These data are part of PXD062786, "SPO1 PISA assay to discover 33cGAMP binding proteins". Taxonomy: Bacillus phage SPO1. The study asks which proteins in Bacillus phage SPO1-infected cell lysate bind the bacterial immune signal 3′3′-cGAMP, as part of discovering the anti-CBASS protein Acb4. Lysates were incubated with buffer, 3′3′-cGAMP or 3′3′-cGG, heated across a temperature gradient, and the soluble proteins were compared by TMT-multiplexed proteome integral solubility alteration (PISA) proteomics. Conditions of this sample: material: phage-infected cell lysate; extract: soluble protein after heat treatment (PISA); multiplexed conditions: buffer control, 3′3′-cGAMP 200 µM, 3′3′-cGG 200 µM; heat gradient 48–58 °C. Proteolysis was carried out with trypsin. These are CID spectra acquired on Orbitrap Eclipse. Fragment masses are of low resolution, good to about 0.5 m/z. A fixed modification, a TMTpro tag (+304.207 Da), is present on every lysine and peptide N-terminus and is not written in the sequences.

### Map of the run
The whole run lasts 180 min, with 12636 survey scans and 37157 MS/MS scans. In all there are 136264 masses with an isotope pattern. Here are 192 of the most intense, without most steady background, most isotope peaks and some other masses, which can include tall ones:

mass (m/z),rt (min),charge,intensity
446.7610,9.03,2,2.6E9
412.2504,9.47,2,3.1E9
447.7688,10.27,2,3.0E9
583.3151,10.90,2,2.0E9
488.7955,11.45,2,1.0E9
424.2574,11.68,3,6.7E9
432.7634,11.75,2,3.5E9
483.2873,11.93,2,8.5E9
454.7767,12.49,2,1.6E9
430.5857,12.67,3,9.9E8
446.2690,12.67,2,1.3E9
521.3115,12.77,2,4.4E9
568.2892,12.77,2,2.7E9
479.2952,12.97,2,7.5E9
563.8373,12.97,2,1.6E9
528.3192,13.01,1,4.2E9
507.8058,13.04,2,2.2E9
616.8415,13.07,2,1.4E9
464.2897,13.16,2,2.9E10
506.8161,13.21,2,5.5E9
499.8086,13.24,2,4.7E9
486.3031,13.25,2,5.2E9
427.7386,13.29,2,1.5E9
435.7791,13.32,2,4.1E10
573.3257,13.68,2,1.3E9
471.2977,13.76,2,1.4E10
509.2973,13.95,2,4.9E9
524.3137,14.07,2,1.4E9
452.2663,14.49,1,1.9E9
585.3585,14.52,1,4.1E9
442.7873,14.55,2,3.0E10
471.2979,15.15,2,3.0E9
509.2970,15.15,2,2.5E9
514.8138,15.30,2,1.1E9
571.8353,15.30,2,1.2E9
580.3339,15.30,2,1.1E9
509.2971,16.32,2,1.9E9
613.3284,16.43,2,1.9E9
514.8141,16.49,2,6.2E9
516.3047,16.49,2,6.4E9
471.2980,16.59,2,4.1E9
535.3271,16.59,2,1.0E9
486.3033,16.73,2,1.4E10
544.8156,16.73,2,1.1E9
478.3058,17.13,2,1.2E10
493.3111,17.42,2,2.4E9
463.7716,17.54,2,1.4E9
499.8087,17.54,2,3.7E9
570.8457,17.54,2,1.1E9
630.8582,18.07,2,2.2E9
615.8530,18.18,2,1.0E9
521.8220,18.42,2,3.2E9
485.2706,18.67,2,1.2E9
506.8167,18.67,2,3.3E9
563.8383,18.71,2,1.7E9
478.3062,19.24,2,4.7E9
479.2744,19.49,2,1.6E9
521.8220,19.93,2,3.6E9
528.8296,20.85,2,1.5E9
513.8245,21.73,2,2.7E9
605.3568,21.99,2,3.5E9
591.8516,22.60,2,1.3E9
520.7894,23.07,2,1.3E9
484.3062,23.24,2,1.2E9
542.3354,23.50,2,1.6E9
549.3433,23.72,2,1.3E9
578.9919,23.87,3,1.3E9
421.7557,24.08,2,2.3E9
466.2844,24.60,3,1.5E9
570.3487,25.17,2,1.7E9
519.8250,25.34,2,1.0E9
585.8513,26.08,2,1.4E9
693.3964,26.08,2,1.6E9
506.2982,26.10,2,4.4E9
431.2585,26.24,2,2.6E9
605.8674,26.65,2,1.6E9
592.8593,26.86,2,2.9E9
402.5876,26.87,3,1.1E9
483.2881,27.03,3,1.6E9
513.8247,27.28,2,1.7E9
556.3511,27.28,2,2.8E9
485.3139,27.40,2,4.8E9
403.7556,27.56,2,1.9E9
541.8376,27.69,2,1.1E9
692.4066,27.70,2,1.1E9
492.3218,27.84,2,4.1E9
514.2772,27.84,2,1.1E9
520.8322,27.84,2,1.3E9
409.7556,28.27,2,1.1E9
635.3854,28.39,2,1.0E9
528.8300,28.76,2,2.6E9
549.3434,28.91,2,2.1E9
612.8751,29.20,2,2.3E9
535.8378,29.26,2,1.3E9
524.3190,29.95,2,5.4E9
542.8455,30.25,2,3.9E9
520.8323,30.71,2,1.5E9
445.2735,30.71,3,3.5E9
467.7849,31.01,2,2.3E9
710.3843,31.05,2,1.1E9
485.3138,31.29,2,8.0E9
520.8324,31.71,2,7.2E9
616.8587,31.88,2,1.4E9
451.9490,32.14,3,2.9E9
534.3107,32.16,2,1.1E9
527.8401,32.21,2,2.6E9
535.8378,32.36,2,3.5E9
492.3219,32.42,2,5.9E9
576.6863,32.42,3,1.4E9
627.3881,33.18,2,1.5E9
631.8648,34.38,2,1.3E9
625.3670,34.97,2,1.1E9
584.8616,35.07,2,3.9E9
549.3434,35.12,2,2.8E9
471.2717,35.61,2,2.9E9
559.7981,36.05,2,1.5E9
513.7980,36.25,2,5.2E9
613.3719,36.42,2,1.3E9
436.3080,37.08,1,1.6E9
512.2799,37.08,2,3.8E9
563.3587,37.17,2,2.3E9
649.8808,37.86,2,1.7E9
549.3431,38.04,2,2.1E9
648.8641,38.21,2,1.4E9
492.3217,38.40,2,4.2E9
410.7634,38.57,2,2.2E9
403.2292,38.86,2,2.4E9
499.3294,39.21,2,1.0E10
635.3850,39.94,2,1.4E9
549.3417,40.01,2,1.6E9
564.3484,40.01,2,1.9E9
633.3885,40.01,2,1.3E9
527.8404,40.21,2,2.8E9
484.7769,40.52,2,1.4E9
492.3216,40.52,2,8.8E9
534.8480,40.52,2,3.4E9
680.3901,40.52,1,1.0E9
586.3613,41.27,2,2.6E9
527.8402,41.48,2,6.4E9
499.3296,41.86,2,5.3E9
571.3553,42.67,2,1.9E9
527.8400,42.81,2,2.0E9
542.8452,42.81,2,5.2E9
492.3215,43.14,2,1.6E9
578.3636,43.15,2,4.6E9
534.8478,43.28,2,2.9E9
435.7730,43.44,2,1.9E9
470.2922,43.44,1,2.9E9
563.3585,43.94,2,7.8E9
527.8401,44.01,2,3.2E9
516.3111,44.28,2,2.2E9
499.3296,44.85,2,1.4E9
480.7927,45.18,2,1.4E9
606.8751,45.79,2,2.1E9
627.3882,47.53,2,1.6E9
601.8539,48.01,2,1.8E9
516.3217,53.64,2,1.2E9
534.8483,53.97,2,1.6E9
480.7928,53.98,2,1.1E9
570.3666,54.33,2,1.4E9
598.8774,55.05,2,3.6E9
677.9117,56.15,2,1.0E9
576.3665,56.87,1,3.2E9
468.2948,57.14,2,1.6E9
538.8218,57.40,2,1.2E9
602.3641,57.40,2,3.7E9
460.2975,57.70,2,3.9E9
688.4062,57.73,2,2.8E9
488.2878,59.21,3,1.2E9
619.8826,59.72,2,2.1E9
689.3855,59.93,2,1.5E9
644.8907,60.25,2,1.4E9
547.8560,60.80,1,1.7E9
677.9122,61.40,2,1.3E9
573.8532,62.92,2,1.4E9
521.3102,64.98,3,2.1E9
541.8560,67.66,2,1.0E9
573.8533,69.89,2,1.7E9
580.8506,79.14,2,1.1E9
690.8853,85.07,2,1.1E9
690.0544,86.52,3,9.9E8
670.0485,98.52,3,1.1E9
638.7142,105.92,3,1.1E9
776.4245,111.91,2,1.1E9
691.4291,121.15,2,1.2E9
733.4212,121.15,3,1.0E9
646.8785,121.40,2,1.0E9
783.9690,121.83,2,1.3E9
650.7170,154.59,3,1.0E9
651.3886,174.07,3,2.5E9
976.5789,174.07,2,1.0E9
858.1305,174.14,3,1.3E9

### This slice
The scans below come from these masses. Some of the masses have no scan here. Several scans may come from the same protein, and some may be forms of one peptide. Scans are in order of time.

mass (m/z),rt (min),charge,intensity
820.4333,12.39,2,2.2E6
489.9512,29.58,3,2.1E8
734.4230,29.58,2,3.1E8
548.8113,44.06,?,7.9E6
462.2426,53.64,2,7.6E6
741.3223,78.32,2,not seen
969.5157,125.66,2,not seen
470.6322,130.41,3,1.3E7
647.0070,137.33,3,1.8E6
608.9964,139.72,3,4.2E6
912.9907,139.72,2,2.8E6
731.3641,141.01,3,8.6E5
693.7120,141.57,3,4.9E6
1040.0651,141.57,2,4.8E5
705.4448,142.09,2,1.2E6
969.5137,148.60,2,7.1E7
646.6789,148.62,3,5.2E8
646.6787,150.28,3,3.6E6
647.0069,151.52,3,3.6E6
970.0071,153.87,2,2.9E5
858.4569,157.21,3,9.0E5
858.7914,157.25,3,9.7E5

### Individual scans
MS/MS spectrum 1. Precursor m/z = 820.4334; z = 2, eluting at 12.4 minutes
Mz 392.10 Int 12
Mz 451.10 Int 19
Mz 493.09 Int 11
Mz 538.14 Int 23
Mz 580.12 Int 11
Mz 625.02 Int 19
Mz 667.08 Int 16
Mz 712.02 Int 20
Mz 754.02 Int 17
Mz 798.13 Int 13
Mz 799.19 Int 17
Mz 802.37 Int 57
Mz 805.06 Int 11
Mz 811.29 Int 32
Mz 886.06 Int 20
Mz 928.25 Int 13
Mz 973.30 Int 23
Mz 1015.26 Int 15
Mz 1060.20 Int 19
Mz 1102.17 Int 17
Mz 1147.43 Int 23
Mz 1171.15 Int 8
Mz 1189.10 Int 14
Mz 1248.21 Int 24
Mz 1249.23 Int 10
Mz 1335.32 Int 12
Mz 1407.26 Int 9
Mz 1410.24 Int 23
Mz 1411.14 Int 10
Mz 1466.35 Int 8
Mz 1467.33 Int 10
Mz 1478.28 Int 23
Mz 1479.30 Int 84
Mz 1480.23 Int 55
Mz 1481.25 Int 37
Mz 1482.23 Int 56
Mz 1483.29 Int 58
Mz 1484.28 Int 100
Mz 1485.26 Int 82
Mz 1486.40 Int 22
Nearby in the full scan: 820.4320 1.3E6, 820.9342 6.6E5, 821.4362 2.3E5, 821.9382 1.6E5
Match: STSSSSSSSSK
P(correct): 99%
Ion assignments: 811.29 -> parent-H2O^2 | 1248.21 -> y(10) | 538.14 -> y(2) | 973.30 -> y(7) | 1147.43 -> y(9) | 886.06 -> y(6) | 712.02 -> y(4) | 1060.20 -> y(8) | 451.10 -> y(1) | 625.02 -> y(3) | 799.19 -> y(5) | 1102.17 -> b(9) | 754.02 -> b(5) | 667.08 -> b(4) | 1015.26 -> b(8) | 1189.10 -> b(10) | 928.25 -> b(7) | 392.10 -> b(1) | 580.12 -> b(3) | 493.09 -> b(2) | 1249.23 -> y(10)+i | 1171.15 -> b(10)-H2O

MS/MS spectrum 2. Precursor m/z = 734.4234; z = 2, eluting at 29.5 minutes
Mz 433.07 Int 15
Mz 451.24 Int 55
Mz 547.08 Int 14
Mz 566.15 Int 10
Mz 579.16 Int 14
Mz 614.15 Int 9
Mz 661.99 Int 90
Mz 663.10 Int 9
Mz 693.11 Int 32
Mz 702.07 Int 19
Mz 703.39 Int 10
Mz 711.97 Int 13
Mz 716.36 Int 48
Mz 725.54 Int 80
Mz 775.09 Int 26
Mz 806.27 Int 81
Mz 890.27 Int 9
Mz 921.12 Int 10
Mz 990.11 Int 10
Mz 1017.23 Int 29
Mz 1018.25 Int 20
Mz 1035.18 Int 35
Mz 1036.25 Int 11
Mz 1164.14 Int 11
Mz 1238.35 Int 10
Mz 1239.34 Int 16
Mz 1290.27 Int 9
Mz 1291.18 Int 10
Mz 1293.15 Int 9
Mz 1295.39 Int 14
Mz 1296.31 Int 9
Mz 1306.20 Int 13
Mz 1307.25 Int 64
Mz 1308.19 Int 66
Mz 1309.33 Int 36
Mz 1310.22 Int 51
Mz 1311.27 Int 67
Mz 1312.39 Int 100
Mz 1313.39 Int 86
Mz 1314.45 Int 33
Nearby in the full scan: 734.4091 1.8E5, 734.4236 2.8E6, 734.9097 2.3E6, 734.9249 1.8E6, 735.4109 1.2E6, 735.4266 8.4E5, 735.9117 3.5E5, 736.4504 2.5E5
Match: QNDINQK
P(correct): 99%
Ion assignments: 661.99 -> b(3) | 806.27 -> y(4) | 725.54 -> parent-H2O^2 | 451.24 -> y(1) | 1035.18 -> y(6) | 693.11 -> y(3) | 1017.23 -> b(6) | 775.09 -> b(4) | 1018.25 -> b(6)+i | 433.07 -> b(1) | 547.08 -> b(2) | 579.16 -> y(2) | 1036.25 -> y(6)+i | 921.12 -> y(5) | 663.10 -> b(3)+i

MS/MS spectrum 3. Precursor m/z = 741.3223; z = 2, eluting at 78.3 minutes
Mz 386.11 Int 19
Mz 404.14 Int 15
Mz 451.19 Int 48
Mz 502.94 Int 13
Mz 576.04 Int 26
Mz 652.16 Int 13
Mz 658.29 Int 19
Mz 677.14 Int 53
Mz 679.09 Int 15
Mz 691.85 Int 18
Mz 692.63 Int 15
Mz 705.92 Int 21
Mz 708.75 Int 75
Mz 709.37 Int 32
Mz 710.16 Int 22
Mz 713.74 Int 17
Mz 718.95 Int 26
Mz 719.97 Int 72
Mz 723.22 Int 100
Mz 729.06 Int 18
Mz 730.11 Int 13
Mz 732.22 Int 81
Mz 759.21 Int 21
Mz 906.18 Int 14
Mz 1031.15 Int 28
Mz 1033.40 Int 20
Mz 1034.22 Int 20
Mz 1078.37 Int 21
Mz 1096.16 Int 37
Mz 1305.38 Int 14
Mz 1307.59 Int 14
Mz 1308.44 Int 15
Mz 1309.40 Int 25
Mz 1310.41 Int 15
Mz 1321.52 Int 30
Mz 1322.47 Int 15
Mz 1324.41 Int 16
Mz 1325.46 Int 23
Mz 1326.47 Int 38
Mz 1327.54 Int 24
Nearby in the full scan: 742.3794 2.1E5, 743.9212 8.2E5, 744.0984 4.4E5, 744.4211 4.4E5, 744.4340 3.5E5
Match: unknown

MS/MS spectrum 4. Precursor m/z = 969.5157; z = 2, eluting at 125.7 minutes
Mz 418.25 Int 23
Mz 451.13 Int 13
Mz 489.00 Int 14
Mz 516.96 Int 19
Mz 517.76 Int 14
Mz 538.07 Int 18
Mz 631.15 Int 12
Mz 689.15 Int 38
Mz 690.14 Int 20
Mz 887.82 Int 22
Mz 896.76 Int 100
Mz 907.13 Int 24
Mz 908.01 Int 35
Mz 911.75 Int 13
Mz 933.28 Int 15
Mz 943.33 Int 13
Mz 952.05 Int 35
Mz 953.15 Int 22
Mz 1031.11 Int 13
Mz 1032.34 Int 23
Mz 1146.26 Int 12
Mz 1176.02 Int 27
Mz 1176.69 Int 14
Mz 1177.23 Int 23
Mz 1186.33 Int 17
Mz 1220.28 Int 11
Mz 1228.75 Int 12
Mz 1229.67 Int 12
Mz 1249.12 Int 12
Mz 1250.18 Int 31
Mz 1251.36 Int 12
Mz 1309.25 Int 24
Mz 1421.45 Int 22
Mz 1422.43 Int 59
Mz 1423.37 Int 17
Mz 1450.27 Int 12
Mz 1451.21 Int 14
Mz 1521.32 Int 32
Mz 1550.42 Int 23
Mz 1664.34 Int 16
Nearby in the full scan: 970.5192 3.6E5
Match: IATVGDAVNYIQNQQ
P(correct): 90%
Ion assignments: 689.15 -> b(4) | 907.13 -> y(7) | 418.25 -> b(1) | 1421.45 -> b(11) | 690.14 -> b(4)+i | 516.96 -> y(4) | 489.00 -> b(2) | 1249.12 -> y(11)

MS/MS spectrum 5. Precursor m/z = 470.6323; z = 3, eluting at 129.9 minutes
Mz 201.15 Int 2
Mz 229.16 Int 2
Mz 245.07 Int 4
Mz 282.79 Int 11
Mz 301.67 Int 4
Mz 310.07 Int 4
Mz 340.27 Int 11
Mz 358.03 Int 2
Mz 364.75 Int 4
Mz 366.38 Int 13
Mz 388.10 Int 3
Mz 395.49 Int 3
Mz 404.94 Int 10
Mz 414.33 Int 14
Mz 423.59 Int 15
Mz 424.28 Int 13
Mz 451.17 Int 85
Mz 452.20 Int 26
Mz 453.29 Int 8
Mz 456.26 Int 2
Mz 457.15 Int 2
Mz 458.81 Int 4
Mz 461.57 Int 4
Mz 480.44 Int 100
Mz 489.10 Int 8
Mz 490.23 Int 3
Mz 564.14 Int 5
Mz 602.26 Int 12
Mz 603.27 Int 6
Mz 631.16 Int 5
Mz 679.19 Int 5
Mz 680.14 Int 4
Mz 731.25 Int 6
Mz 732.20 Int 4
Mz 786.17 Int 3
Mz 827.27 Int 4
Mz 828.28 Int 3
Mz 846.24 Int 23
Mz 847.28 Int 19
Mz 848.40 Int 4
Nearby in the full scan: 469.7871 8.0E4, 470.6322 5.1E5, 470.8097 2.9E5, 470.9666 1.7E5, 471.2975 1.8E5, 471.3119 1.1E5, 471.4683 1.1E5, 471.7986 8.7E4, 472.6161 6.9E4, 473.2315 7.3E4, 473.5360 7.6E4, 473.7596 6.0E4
Match: AILEDLK
P(correct): 50%
Other contenders: ALIEDIK 50%
Mass alone cannot separate the I and L versions.
Ion assignments (top candidate): 480.44 -> b(6)^2 | 451.17 -> y(1) | 452.20 -> y(1)+i | 846.24 -> b(5) | 423.59 -> b(5)^2 | 366.38 -> b(4)^2 | 602.26 -> b(3) | 340.27 -> y(3)^2 | 282.79 -> y(2)^2 | 404.94 -> y(4)^2 | 489.10 -> b(2) | 731.25 -> b(4) | 679.19 -> y(3) | 564.14 -> y(2) | 490.23 -> b(2)+i

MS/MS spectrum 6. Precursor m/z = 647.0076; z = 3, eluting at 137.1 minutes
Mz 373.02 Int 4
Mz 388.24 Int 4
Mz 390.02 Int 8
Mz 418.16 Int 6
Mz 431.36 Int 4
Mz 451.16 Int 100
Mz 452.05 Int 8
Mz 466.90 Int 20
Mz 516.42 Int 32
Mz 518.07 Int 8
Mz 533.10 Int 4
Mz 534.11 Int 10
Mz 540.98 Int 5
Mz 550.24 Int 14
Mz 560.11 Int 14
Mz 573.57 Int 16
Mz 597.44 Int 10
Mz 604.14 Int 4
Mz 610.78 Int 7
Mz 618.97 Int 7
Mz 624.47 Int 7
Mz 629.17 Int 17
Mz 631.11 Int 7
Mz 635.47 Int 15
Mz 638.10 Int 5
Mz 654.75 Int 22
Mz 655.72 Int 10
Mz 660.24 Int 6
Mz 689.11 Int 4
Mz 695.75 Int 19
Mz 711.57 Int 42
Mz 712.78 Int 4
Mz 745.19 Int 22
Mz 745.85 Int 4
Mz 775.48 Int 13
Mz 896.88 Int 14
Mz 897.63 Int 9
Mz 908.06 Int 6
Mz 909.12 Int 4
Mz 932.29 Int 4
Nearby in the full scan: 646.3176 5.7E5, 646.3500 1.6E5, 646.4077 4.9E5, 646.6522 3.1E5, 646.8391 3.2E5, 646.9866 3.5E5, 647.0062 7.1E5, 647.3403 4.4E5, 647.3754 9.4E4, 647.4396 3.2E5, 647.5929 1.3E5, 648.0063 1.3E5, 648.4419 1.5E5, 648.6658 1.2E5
Match: IATVGDAVNYIQN[Deamidated]QQ
P(correct): 45%
Other contenders: IATVGDAVNYIQNQ[Deamidated]Q 30%; IATVGDAVNYIQNQQ[Deamidated] 10%
The doubt is over which residue is modified.
Ion assignments (top candidate): 711.57 -> b(11)^2 | 516.42 -> b(8)^2 | 654.75 -> b(10)^2 | 466.90 -> b(7)^2 | 573.57 -> b(9)^2 | 896.88 -> b(14)^2 | 775.48 -> b(12)^2 | 390.02 -> y(3) | 518.07 -> y(4) | 631.11 -> y(5) | 418.16 -> b(1) | 373.02 -> y(3)-NH3 | 932.29 -> b(7)

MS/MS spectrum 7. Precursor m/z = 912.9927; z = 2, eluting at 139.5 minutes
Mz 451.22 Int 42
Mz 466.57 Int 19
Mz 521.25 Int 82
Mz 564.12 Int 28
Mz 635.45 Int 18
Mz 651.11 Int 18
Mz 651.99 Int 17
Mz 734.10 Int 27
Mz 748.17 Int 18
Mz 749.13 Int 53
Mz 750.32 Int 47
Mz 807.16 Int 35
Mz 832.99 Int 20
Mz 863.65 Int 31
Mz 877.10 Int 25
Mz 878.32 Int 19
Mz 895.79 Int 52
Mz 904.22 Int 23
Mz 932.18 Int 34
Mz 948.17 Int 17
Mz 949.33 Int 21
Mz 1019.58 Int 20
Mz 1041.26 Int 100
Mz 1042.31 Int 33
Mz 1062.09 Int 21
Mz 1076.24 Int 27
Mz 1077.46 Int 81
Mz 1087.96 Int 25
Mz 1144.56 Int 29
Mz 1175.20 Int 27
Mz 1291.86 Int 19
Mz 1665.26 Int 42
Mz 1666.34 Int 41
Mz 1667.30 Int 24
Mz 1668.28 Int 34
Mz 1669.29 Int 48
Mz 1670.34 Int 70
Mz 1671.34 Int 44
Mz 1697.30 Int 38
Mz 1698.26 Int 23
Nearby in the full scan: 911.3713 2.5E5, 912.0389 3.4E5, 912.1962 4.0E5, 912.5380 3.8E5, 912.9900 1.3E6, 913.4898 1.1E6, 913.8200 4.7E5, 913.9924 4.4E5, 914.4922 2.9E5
Match: SNQDQALIFELSR
P(correct): 90%
Ion assignments: 749.13 -> b(4) | 1076.24 -> y(9) | 877.10 -> b(5) or y(7) | 651.11 -> y(5) | 948.17 -> y(8) or b(6)

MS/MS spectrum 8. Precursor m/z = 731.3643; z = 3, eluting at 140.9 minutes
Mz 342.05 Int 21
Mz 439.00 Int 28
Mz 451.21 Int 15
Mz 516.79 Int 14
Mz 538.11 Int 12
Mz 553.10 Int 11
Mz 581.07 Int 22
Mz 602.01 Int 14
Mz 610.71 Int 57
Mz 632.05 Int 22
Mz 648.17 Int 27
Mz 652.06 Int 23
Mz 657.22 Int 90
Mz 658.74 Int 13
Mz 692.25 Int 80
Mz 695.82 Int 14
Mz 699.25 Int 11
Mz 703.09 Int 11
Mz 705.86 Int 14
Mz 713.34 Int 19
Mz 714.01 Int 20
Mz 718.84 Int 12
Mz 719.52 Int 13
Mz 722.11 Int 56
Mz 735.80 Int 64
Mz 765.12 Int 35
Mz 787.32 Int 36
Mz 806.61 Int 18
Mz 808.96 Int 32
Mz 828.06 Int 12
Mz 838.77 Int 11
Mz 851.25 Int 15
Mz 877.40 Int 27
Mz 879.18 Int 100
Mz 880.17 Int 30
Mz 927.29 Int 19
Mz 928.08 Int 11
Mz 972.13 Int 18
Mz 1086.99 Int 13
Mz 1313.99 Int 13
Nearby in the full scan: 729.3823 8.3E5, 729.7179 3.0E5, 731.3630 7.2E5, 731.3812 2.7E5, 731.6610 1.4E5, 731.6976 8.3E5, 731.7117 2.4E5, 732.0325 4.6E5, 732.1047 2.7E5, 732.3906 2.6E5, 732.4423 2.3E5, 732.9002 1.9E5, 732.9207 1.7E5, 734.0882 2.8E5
Match: AYLLNPEDYSPGETYR
P(correct): 99%
Ion assignments: 879.18 -> b(5) | 657.22 -> y(11)^2 | 692.25 -> b(9)^2 | 735.80 -> b(10)^2 | 610.71 -> b(8)^2 | 722.11 -> y(6) | 765.12 -> b(4) | 808.96 -> y(7) | 880.17 -> b(5)+i | 439.00 -> y(3) | 648.17 -> y(11)-H2O^2 | 877.40 -> b(13)^2 | 652.06 -> b(3) | 714.01 -> y(12)^2 | 972.13 -> y(8) | 851.25 -> a(5) | 1086.99 -> y(9)

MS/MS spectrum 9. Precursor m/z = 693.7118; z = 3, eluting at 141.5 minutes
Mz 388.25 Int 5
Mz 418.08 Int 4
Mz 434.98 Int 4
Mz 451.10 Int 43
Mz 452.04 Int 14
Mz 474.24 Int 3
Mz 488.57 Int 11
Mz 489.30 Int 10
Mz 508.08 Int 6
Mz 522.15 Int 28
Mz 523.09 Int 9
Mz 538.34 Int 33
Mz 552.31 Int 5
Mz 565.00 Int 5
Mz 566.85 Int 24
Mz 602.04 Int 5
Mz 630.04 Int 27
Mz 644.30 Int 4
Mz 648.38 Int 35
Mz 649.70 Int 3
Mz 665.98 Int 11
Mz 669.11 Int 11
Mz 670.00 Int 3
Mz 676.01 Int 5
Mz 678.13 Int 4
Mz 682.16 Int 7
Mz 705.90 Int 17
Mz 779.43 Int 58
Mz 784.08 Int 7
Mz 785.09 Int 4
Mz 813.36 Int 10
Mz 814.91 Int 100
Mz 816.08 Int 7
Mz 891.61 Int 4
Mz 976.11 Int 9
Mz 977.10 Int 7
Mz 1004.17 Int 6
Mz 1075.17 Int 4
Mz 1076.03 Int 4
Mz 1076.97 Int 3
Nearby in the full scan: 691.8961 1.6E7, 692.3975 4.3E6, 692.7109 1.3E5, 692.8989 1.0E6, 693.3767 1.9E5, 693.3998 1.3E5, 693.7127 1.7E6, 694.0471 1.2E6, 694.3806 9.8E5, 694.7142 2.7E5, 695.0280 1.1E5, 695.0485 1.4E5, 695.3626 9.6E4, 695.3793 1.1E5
Match: SENEIVVGYDFAK
P(correct): 99%
Ion assignments: 814.91 -> b(12)^2 | 779.43 -> b(11)^2 or y(11)^2 | 451.10 -> y(1) | 648.38 -> b(9)^2 | 538.34 -> b(7)^2 | 522.15 -> y(2) | 566.85 -> b(8)^2 | 705.90 -> b(10)^2 | 452.04 -> y(1)+i | 669.11 -> y(3) | 488.57 -> b(6)^2 | 976.11 -> b(6) | 523.09 -> y(2)+i | 977.10 -> b(6)+i | 784.08 -> y(4) | 1004.17 -> y(6) | 552.31 -> y(7)^2 | 785.09 -> y(4)+i | 1075.17 -> b(7) | 670.00 -> y(3)+i

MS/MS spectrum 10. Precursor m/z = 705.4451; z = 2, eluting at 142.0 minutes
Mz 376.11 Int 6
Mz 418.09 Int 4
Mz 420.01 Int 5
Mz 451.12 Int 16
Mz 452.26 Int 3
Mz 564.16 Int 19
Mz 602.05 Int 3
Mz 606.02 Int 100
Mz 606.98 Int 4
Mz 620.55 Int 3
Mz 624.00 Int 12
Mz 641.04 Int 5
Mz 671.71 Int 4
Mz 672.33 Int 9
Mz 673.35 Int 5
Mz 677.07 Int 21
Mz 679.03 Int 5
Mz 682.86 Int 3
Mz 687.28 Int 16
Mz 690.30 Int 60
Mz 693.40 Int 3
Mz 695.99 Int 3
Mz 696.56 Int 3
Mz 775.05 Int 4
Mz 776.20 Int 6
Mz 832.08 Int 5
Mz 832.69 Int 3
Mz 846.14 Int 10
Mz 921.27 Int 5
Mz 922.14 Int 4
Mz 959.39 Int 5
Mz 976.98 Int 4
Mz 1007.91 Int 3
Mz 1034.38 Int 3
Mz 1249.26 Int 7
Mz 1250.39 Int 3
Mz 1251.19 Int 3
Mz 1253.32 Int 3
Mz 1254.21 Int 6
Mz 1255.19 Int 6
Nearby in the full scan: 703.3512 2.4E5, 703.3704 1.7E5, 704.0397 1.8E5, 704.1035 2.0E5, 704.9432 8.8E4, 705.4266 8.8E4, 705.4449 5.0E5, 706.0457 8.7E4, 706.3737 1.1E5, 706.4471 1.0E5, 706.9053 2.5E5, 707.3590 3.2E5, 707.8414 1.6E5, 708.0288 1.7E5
Match: AILEDLK
P(correct): 50%
Other contenders: ALIEDIK 50%
Mass alone cannot separate the I and L versions.
Ion assignments (top candidate): 564.16 -> y(2) | 451.12 -> y(1) | 846.14 -> b(5) | 376.11 -> b(1) | 921.27 -> y(5) | 959.39 -> b(6) | 679.03 -> y(3) | 922.14 -> y(5)+i | 1034.38 -> y(6) | 602.05 -> b(3) | 452.26 -> y(1)+i

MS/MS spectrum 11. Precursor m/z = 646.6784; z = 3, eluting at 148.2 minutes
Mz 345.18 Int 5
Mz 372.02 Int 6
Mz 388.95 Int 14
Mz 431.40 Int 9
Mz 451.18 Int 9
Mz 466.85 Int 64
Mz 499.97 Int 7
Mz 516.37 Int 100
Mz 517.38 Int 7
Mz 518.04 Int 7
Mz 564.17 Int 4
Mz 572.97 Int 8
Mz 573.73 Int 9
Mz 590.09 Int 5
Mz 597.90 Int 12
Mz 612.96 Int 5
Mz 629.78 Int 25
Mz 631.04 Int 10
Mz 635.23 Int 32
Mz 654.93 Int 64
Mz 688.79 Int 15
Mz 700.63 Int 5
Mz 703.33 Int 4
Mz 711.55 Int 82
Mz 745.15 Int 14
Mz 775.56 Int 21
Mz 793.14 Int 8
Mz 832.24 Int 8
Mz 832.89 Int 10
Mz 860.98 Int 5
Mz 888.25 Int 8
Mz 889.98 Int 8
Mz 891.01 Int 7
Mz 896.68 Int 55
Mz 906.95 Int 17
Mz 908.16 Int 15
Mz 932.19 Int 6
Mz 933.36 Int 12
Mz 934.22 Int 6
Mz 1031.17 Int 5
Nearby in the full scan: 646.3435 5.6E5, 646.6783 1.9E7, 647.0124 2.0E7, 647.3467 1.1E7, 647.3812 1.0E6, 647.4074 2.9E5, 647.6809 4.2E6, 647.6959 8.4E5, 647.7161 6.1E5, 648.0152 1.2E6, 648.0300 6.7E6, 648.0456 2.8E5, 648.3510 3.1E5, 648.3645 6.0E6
Match: IATVGDAVNYIQNQQ
P(correct): 90%
Ion assignments: 516.37 -> b(8)^2 | 711.55 -> b(11)^2 | 466.85 -> b(7)^2 | 654.93 -> b(10)^2 | 896.68 -> b(14)^2 | 775.56 -> b(12)^2 | 388.95 -> y(3) | 832.89 -> b(13)^2 | 573.73 -> b(9)^2 | 793.14 -> y(6) | 499.97 -> y(4)-NH3 | 372.02 -> y(3)-NH3 | 932.19 -> b(7) | 590.09 -> b(3) | 564.17 -> b(9)-H2O^2

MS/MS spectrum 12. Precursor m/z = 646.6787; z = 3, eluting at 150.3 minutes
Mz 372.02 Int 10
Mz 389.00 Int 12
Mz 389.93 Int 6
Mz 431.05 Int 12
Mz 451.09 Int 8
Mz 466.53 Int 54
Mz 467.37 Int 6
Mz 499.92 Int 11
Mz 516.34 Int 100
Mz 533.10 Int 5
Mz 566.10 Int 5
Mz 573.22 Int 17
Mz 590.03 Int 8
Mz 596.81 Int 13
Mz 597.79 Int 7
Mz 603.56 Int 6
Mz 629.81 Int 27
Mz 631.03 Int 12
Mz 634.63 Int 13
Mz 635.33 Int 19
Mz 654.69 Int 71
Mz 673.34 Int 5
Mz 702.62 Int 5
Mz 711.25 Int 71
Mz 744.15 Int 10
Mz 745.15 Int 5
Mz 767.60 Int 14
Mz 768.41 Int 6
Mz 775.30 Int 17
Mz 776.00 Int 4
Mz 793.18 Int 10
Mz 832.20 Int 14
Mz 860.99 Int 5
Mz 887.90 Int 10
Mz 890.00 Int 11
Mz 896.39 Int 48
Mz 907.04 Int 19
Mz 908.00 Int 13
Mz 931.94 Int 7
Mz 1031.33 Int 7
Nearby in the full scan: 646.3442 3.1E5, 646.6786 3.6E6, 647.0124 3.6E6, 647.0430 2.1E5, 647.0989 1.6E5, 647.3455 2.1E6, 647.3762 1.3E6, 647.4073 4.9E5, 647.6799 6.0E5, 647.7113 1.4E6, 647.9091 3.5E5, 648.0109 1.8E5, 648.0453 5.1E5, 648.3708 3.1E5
The same precursor as scan 11, but 2 min later. The peaks in common include scan 11's b(7)^2, b(8)^2, b(10)^2, b(11)^2, b(14)^2, y(3) and y(6).
Match: IATVGDAVNYIQNQQ
P(correct): 90%
Ion assignments: 516.34 -> b(8)^2 | 654.69 -> b(10)^2 | 711.25 -> b(11)^2 | 466.53 -> b(7)^2 | 896.39 -> b(14)^2 | 573.22 -> b(9)^2 | 775.30 -> b(12)^2 or y(6)-H2O | 832.20 -> b(13)^2 | 389.00 -> y(3) | 793.18 -> y(6) | 372.02 -> y(3)-NH3 | 1031.33 -> b(8)

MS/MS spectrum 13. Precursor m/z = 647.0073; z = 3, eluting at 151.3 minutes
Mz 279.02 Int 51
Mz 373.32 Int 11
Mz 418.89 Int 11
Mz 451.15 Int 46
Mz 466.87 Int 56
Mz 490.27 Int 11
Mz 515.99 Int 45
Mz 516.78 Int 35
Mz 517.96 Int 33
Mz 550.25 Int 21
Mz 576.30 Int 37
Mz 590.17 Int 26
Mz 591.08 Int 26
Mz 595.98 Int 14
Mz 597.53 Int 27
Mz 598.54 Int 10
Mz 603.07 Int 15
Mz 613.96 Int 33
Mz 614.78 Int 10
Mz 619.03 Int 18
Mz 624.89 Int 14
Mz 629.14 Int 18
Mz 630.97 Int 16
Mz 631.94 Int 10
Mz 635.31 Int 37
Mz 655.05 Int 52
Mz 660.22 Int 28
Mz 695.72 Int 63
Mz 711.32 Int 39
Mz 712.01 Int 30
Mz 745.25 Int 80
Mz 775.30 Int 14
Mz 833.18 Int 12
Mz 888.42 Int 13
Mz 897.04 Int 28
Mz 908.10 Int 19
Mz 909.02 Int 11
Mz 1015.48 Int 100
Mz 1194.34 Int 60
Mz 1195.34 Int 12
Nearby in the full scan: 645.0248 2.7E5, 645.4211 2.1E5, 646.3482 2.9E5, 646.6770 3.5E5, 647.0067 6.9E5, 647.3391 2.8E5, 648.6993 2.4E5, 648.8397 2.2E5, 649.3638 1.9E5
Compared with scan 12, the neutral mass is about 0.99 Da heavier. The peaks in common include that scan's b(7)^2, b(8)^2, b(10)^2 and b(11)^2.
Match: IATVGDAVNYIQN[Deamidated]QQ
P(correct): 75%
Other contenders: IATVGDAVNYIQNQ[Deamidated]Q 5%
The doubt is over which residue is modified.
Ion assignments (top candidate): 466.87 -> b(7)^2 | 655.05 -> b(10)^2 | 515.99 -> b(8)^2 | 711.32 -> b(11)^2 | 897.04 -> b(14)^2 | 590.17 -> b(3) | 908.10 -> y(7) | 630.97 -> y(5) | 775.30 -> b(12)^2 | 833.18 -> b(13)^2 or a(6) | 909.02 -> y(7)+i

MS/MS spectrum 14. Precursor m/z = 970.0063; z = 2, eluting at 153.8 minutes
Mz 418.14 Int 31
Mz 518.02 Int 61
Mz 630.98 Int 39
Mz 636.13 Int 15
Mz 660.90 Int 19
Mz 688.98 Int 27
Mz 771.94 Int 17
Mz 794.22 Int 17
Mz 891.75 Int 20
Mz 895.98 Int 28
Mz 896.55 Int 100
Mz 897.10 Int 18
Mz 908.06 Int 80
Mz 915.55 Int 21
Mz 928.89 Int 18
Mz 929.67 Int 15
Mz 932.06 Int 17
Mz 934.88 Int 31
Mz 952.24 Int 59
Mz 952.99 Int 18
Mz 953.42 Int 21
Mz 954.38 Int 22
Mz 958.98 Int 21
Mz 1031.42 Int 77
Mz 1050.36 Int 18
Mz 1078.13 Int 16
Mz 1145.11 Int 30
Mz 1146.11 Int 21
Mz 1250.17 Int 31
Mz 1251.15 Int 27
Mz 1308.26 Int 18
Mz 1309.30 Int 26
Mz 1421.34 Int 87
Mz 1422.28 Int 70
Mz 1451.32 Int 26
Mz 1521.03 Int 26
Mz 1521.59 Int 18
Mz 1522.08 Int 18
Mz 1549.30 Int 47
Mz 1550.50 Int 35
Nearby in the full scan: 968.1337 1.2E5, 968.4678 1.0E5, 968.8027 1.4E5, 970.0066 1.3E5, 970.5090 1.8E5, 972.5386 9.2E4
Match: IATVGDAVNYIQNQQ[Deamidated]
P(correct): 40%
Other contenders: IATVGDAVNYIQ[Deamidated]NQQ 30%; IATVGDAVNYIQNQ[Deamidated]Q 15%; IATVGDAVNYIQN[Deamidated]QQ 15%
The doubt is over which residue is modified.
Ion assignments (top candidate): 1421.34 -> b(11) | 908.06 -> y(7) | 1031.42 -> b(8) | 1422.28 -> b(11)+i | 518.02 -> y(4) | 630.98 -> y(5) | 1250.17 -> y(11) | 418.14 -> b(1) | 1251.15 -> y(11)+i | 688.98 -> b(4) | 1521.59 -> y(14) | 1308.26 -> b(10) | 794.22 -> y(6) | 932.06 -> b(7) | 1078.13 -> y(9)

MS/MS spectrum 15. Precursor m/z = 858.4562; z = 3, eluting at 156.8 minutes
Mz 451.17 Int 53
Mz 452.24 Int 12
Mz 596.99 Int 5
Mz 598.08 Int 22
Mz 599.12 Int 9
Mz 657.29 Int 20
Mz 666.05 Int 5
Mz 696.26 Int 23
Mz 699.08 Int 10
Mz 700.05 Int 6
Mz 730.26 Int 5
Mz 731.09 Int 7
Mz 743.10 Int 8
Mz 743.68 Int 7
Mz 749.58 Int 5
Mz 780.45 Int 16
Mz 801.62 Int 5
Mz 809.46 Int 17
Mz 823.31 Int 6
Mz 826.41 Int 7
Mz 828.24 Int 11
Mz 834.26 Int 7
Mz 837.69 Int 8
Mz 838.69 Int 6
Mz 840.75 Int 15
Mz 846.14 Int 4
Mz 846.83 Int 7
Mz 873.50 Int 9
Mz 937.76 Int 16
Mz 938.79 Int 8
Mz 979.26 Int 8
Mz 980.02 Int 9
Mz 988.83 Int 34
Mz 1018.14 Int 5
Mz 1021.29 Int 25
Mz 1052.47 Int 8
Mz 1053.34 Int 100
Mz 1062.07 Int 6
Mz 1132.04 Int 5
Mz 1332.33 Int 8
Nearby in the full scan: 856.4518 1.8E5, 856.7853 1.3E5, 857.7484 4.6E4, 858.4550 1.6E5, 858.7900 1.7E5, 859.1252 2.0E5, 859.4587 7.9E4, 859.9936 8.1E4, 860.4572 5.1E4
Match: QEGNEGVLTVEVDAETFK
P(correct): 90%
Ion assignments: 1053.34 -> b(17)-H2O^2 | 451.17 -> y(1) | 988.83 -> b(16)^2 | 598.08 -> y(2) | 657.29 -> b(10)-H2O^2 | 780.45 -> b(12)^2 | 937.76 -> b(15)^2 | 452.24 -> y(1)+i | 828.24 -> y(4) | 699.08 -> y(3) | 873.50 -> b(14)^2 | 599.12 -> y(2)+i | 979.26 -> b(16)-H2O^2 | 837.69 -> b(13)^2 | 834.26 -> a(5) | 700.05 -> y(3)+i | 666.05 -> b(10)^2 | 1018.14 -> b(7)

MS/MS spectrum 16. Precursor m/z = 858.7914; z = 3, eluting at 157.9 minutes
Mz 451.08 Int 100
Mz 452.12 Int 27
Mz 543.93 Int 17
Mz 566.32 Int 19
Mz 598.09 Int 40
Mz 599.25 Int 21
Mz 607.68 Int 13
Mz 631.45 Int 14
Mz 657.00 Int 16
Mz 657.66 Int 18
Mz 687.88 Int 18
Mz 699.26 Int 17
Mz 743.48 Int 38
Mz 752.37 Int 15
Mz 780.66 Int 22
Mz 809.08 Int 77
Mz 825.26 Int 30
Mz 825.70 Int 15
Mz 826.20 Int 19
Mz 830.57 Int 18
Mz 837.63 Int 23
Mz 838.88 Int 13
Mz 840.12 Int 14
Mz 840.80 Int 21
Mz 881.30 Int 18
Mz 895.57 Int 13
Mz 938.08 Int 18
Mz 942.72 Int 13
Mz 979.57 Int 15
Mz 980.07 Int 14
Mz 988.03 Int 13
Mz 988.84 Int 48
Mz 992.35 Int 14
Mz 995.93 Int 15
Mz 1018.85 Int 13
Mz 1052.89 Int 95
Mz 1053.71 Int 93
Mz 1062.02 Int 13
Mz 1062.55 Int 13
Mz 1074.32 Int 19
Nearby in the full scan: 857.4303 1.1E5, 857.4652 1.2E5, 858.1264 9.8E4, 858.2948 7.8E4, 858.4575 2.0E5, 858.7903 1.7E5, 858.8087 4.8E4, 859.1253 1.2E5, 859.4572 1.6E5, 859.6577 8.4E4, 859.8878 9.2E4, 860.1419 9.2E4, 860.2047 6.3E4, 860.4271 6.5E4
Match: QEGNEGVLTVEVDAETFK as its M+1 isotope
P(correct): 60%
Ion assignments: 451.08 -> y(1) | 1052.89 -> b(17)-H2O^2 | 988.84 -> b(16)^2 | 598.09 -> y(2) | 452.12 -> y(1)+i | 837.63 -> b(13)^2 | 599.25 -> y(2)+i | 881.30 -> y(5)-H2O | 938.08 -> b(15)^2 | 699.26 -> y(3) | 1062.02 -> b(17)^2 or y(17)-H2O^2 | 607.68 -> b(9)-H2O^2

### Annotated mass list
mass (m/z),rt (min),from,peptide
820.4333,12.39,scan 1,STSSSSSSSSK
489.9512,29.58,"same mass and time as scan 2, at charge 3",QNDINQK
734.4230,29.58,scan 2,QNDINQK
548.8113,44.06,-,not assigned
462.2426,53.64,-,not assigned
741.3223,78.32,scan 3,not assigned
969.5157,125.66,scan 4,IATVGDAVNYIQNQQ
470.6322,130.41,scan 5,AILEDLK (I or L uncertain)
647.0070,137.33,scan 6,IATVGDAVNYIQN[Deamidated]QQ (site uncertain)
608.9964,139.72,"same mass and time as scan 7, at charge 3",SNQDQALIFELSR
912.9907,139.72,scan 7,SNQDQALIFELSR
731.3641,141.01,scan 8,AYLLNPEDYSPGETYR
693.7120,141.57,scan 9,SENEIVVGYDFAK
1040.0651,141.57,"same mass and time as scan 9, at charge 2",SENEIVVGYDFAK
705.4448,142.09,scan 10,AILEDLK (I or L uncertain)
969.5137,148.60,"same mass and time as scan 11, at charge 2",IATVGDAVNYIQNQQ
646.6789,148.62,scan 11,IATVGDAVNYIQNQQ
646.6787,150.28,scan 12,IATVGDAVNYIQNQQ
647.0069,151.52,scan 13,IATVGDAVNYIQN[Deamidated]QQ (uncertain)
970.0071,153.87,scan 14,IATVGDAVNYIQNQQ[Deamidated] (site uncertain)
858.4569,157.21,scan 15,QEGNEGVLTVEVDAETFK
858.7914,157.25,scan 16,QEGNEGVLTVEVDAETFK as its M+1 isotope (uncertain)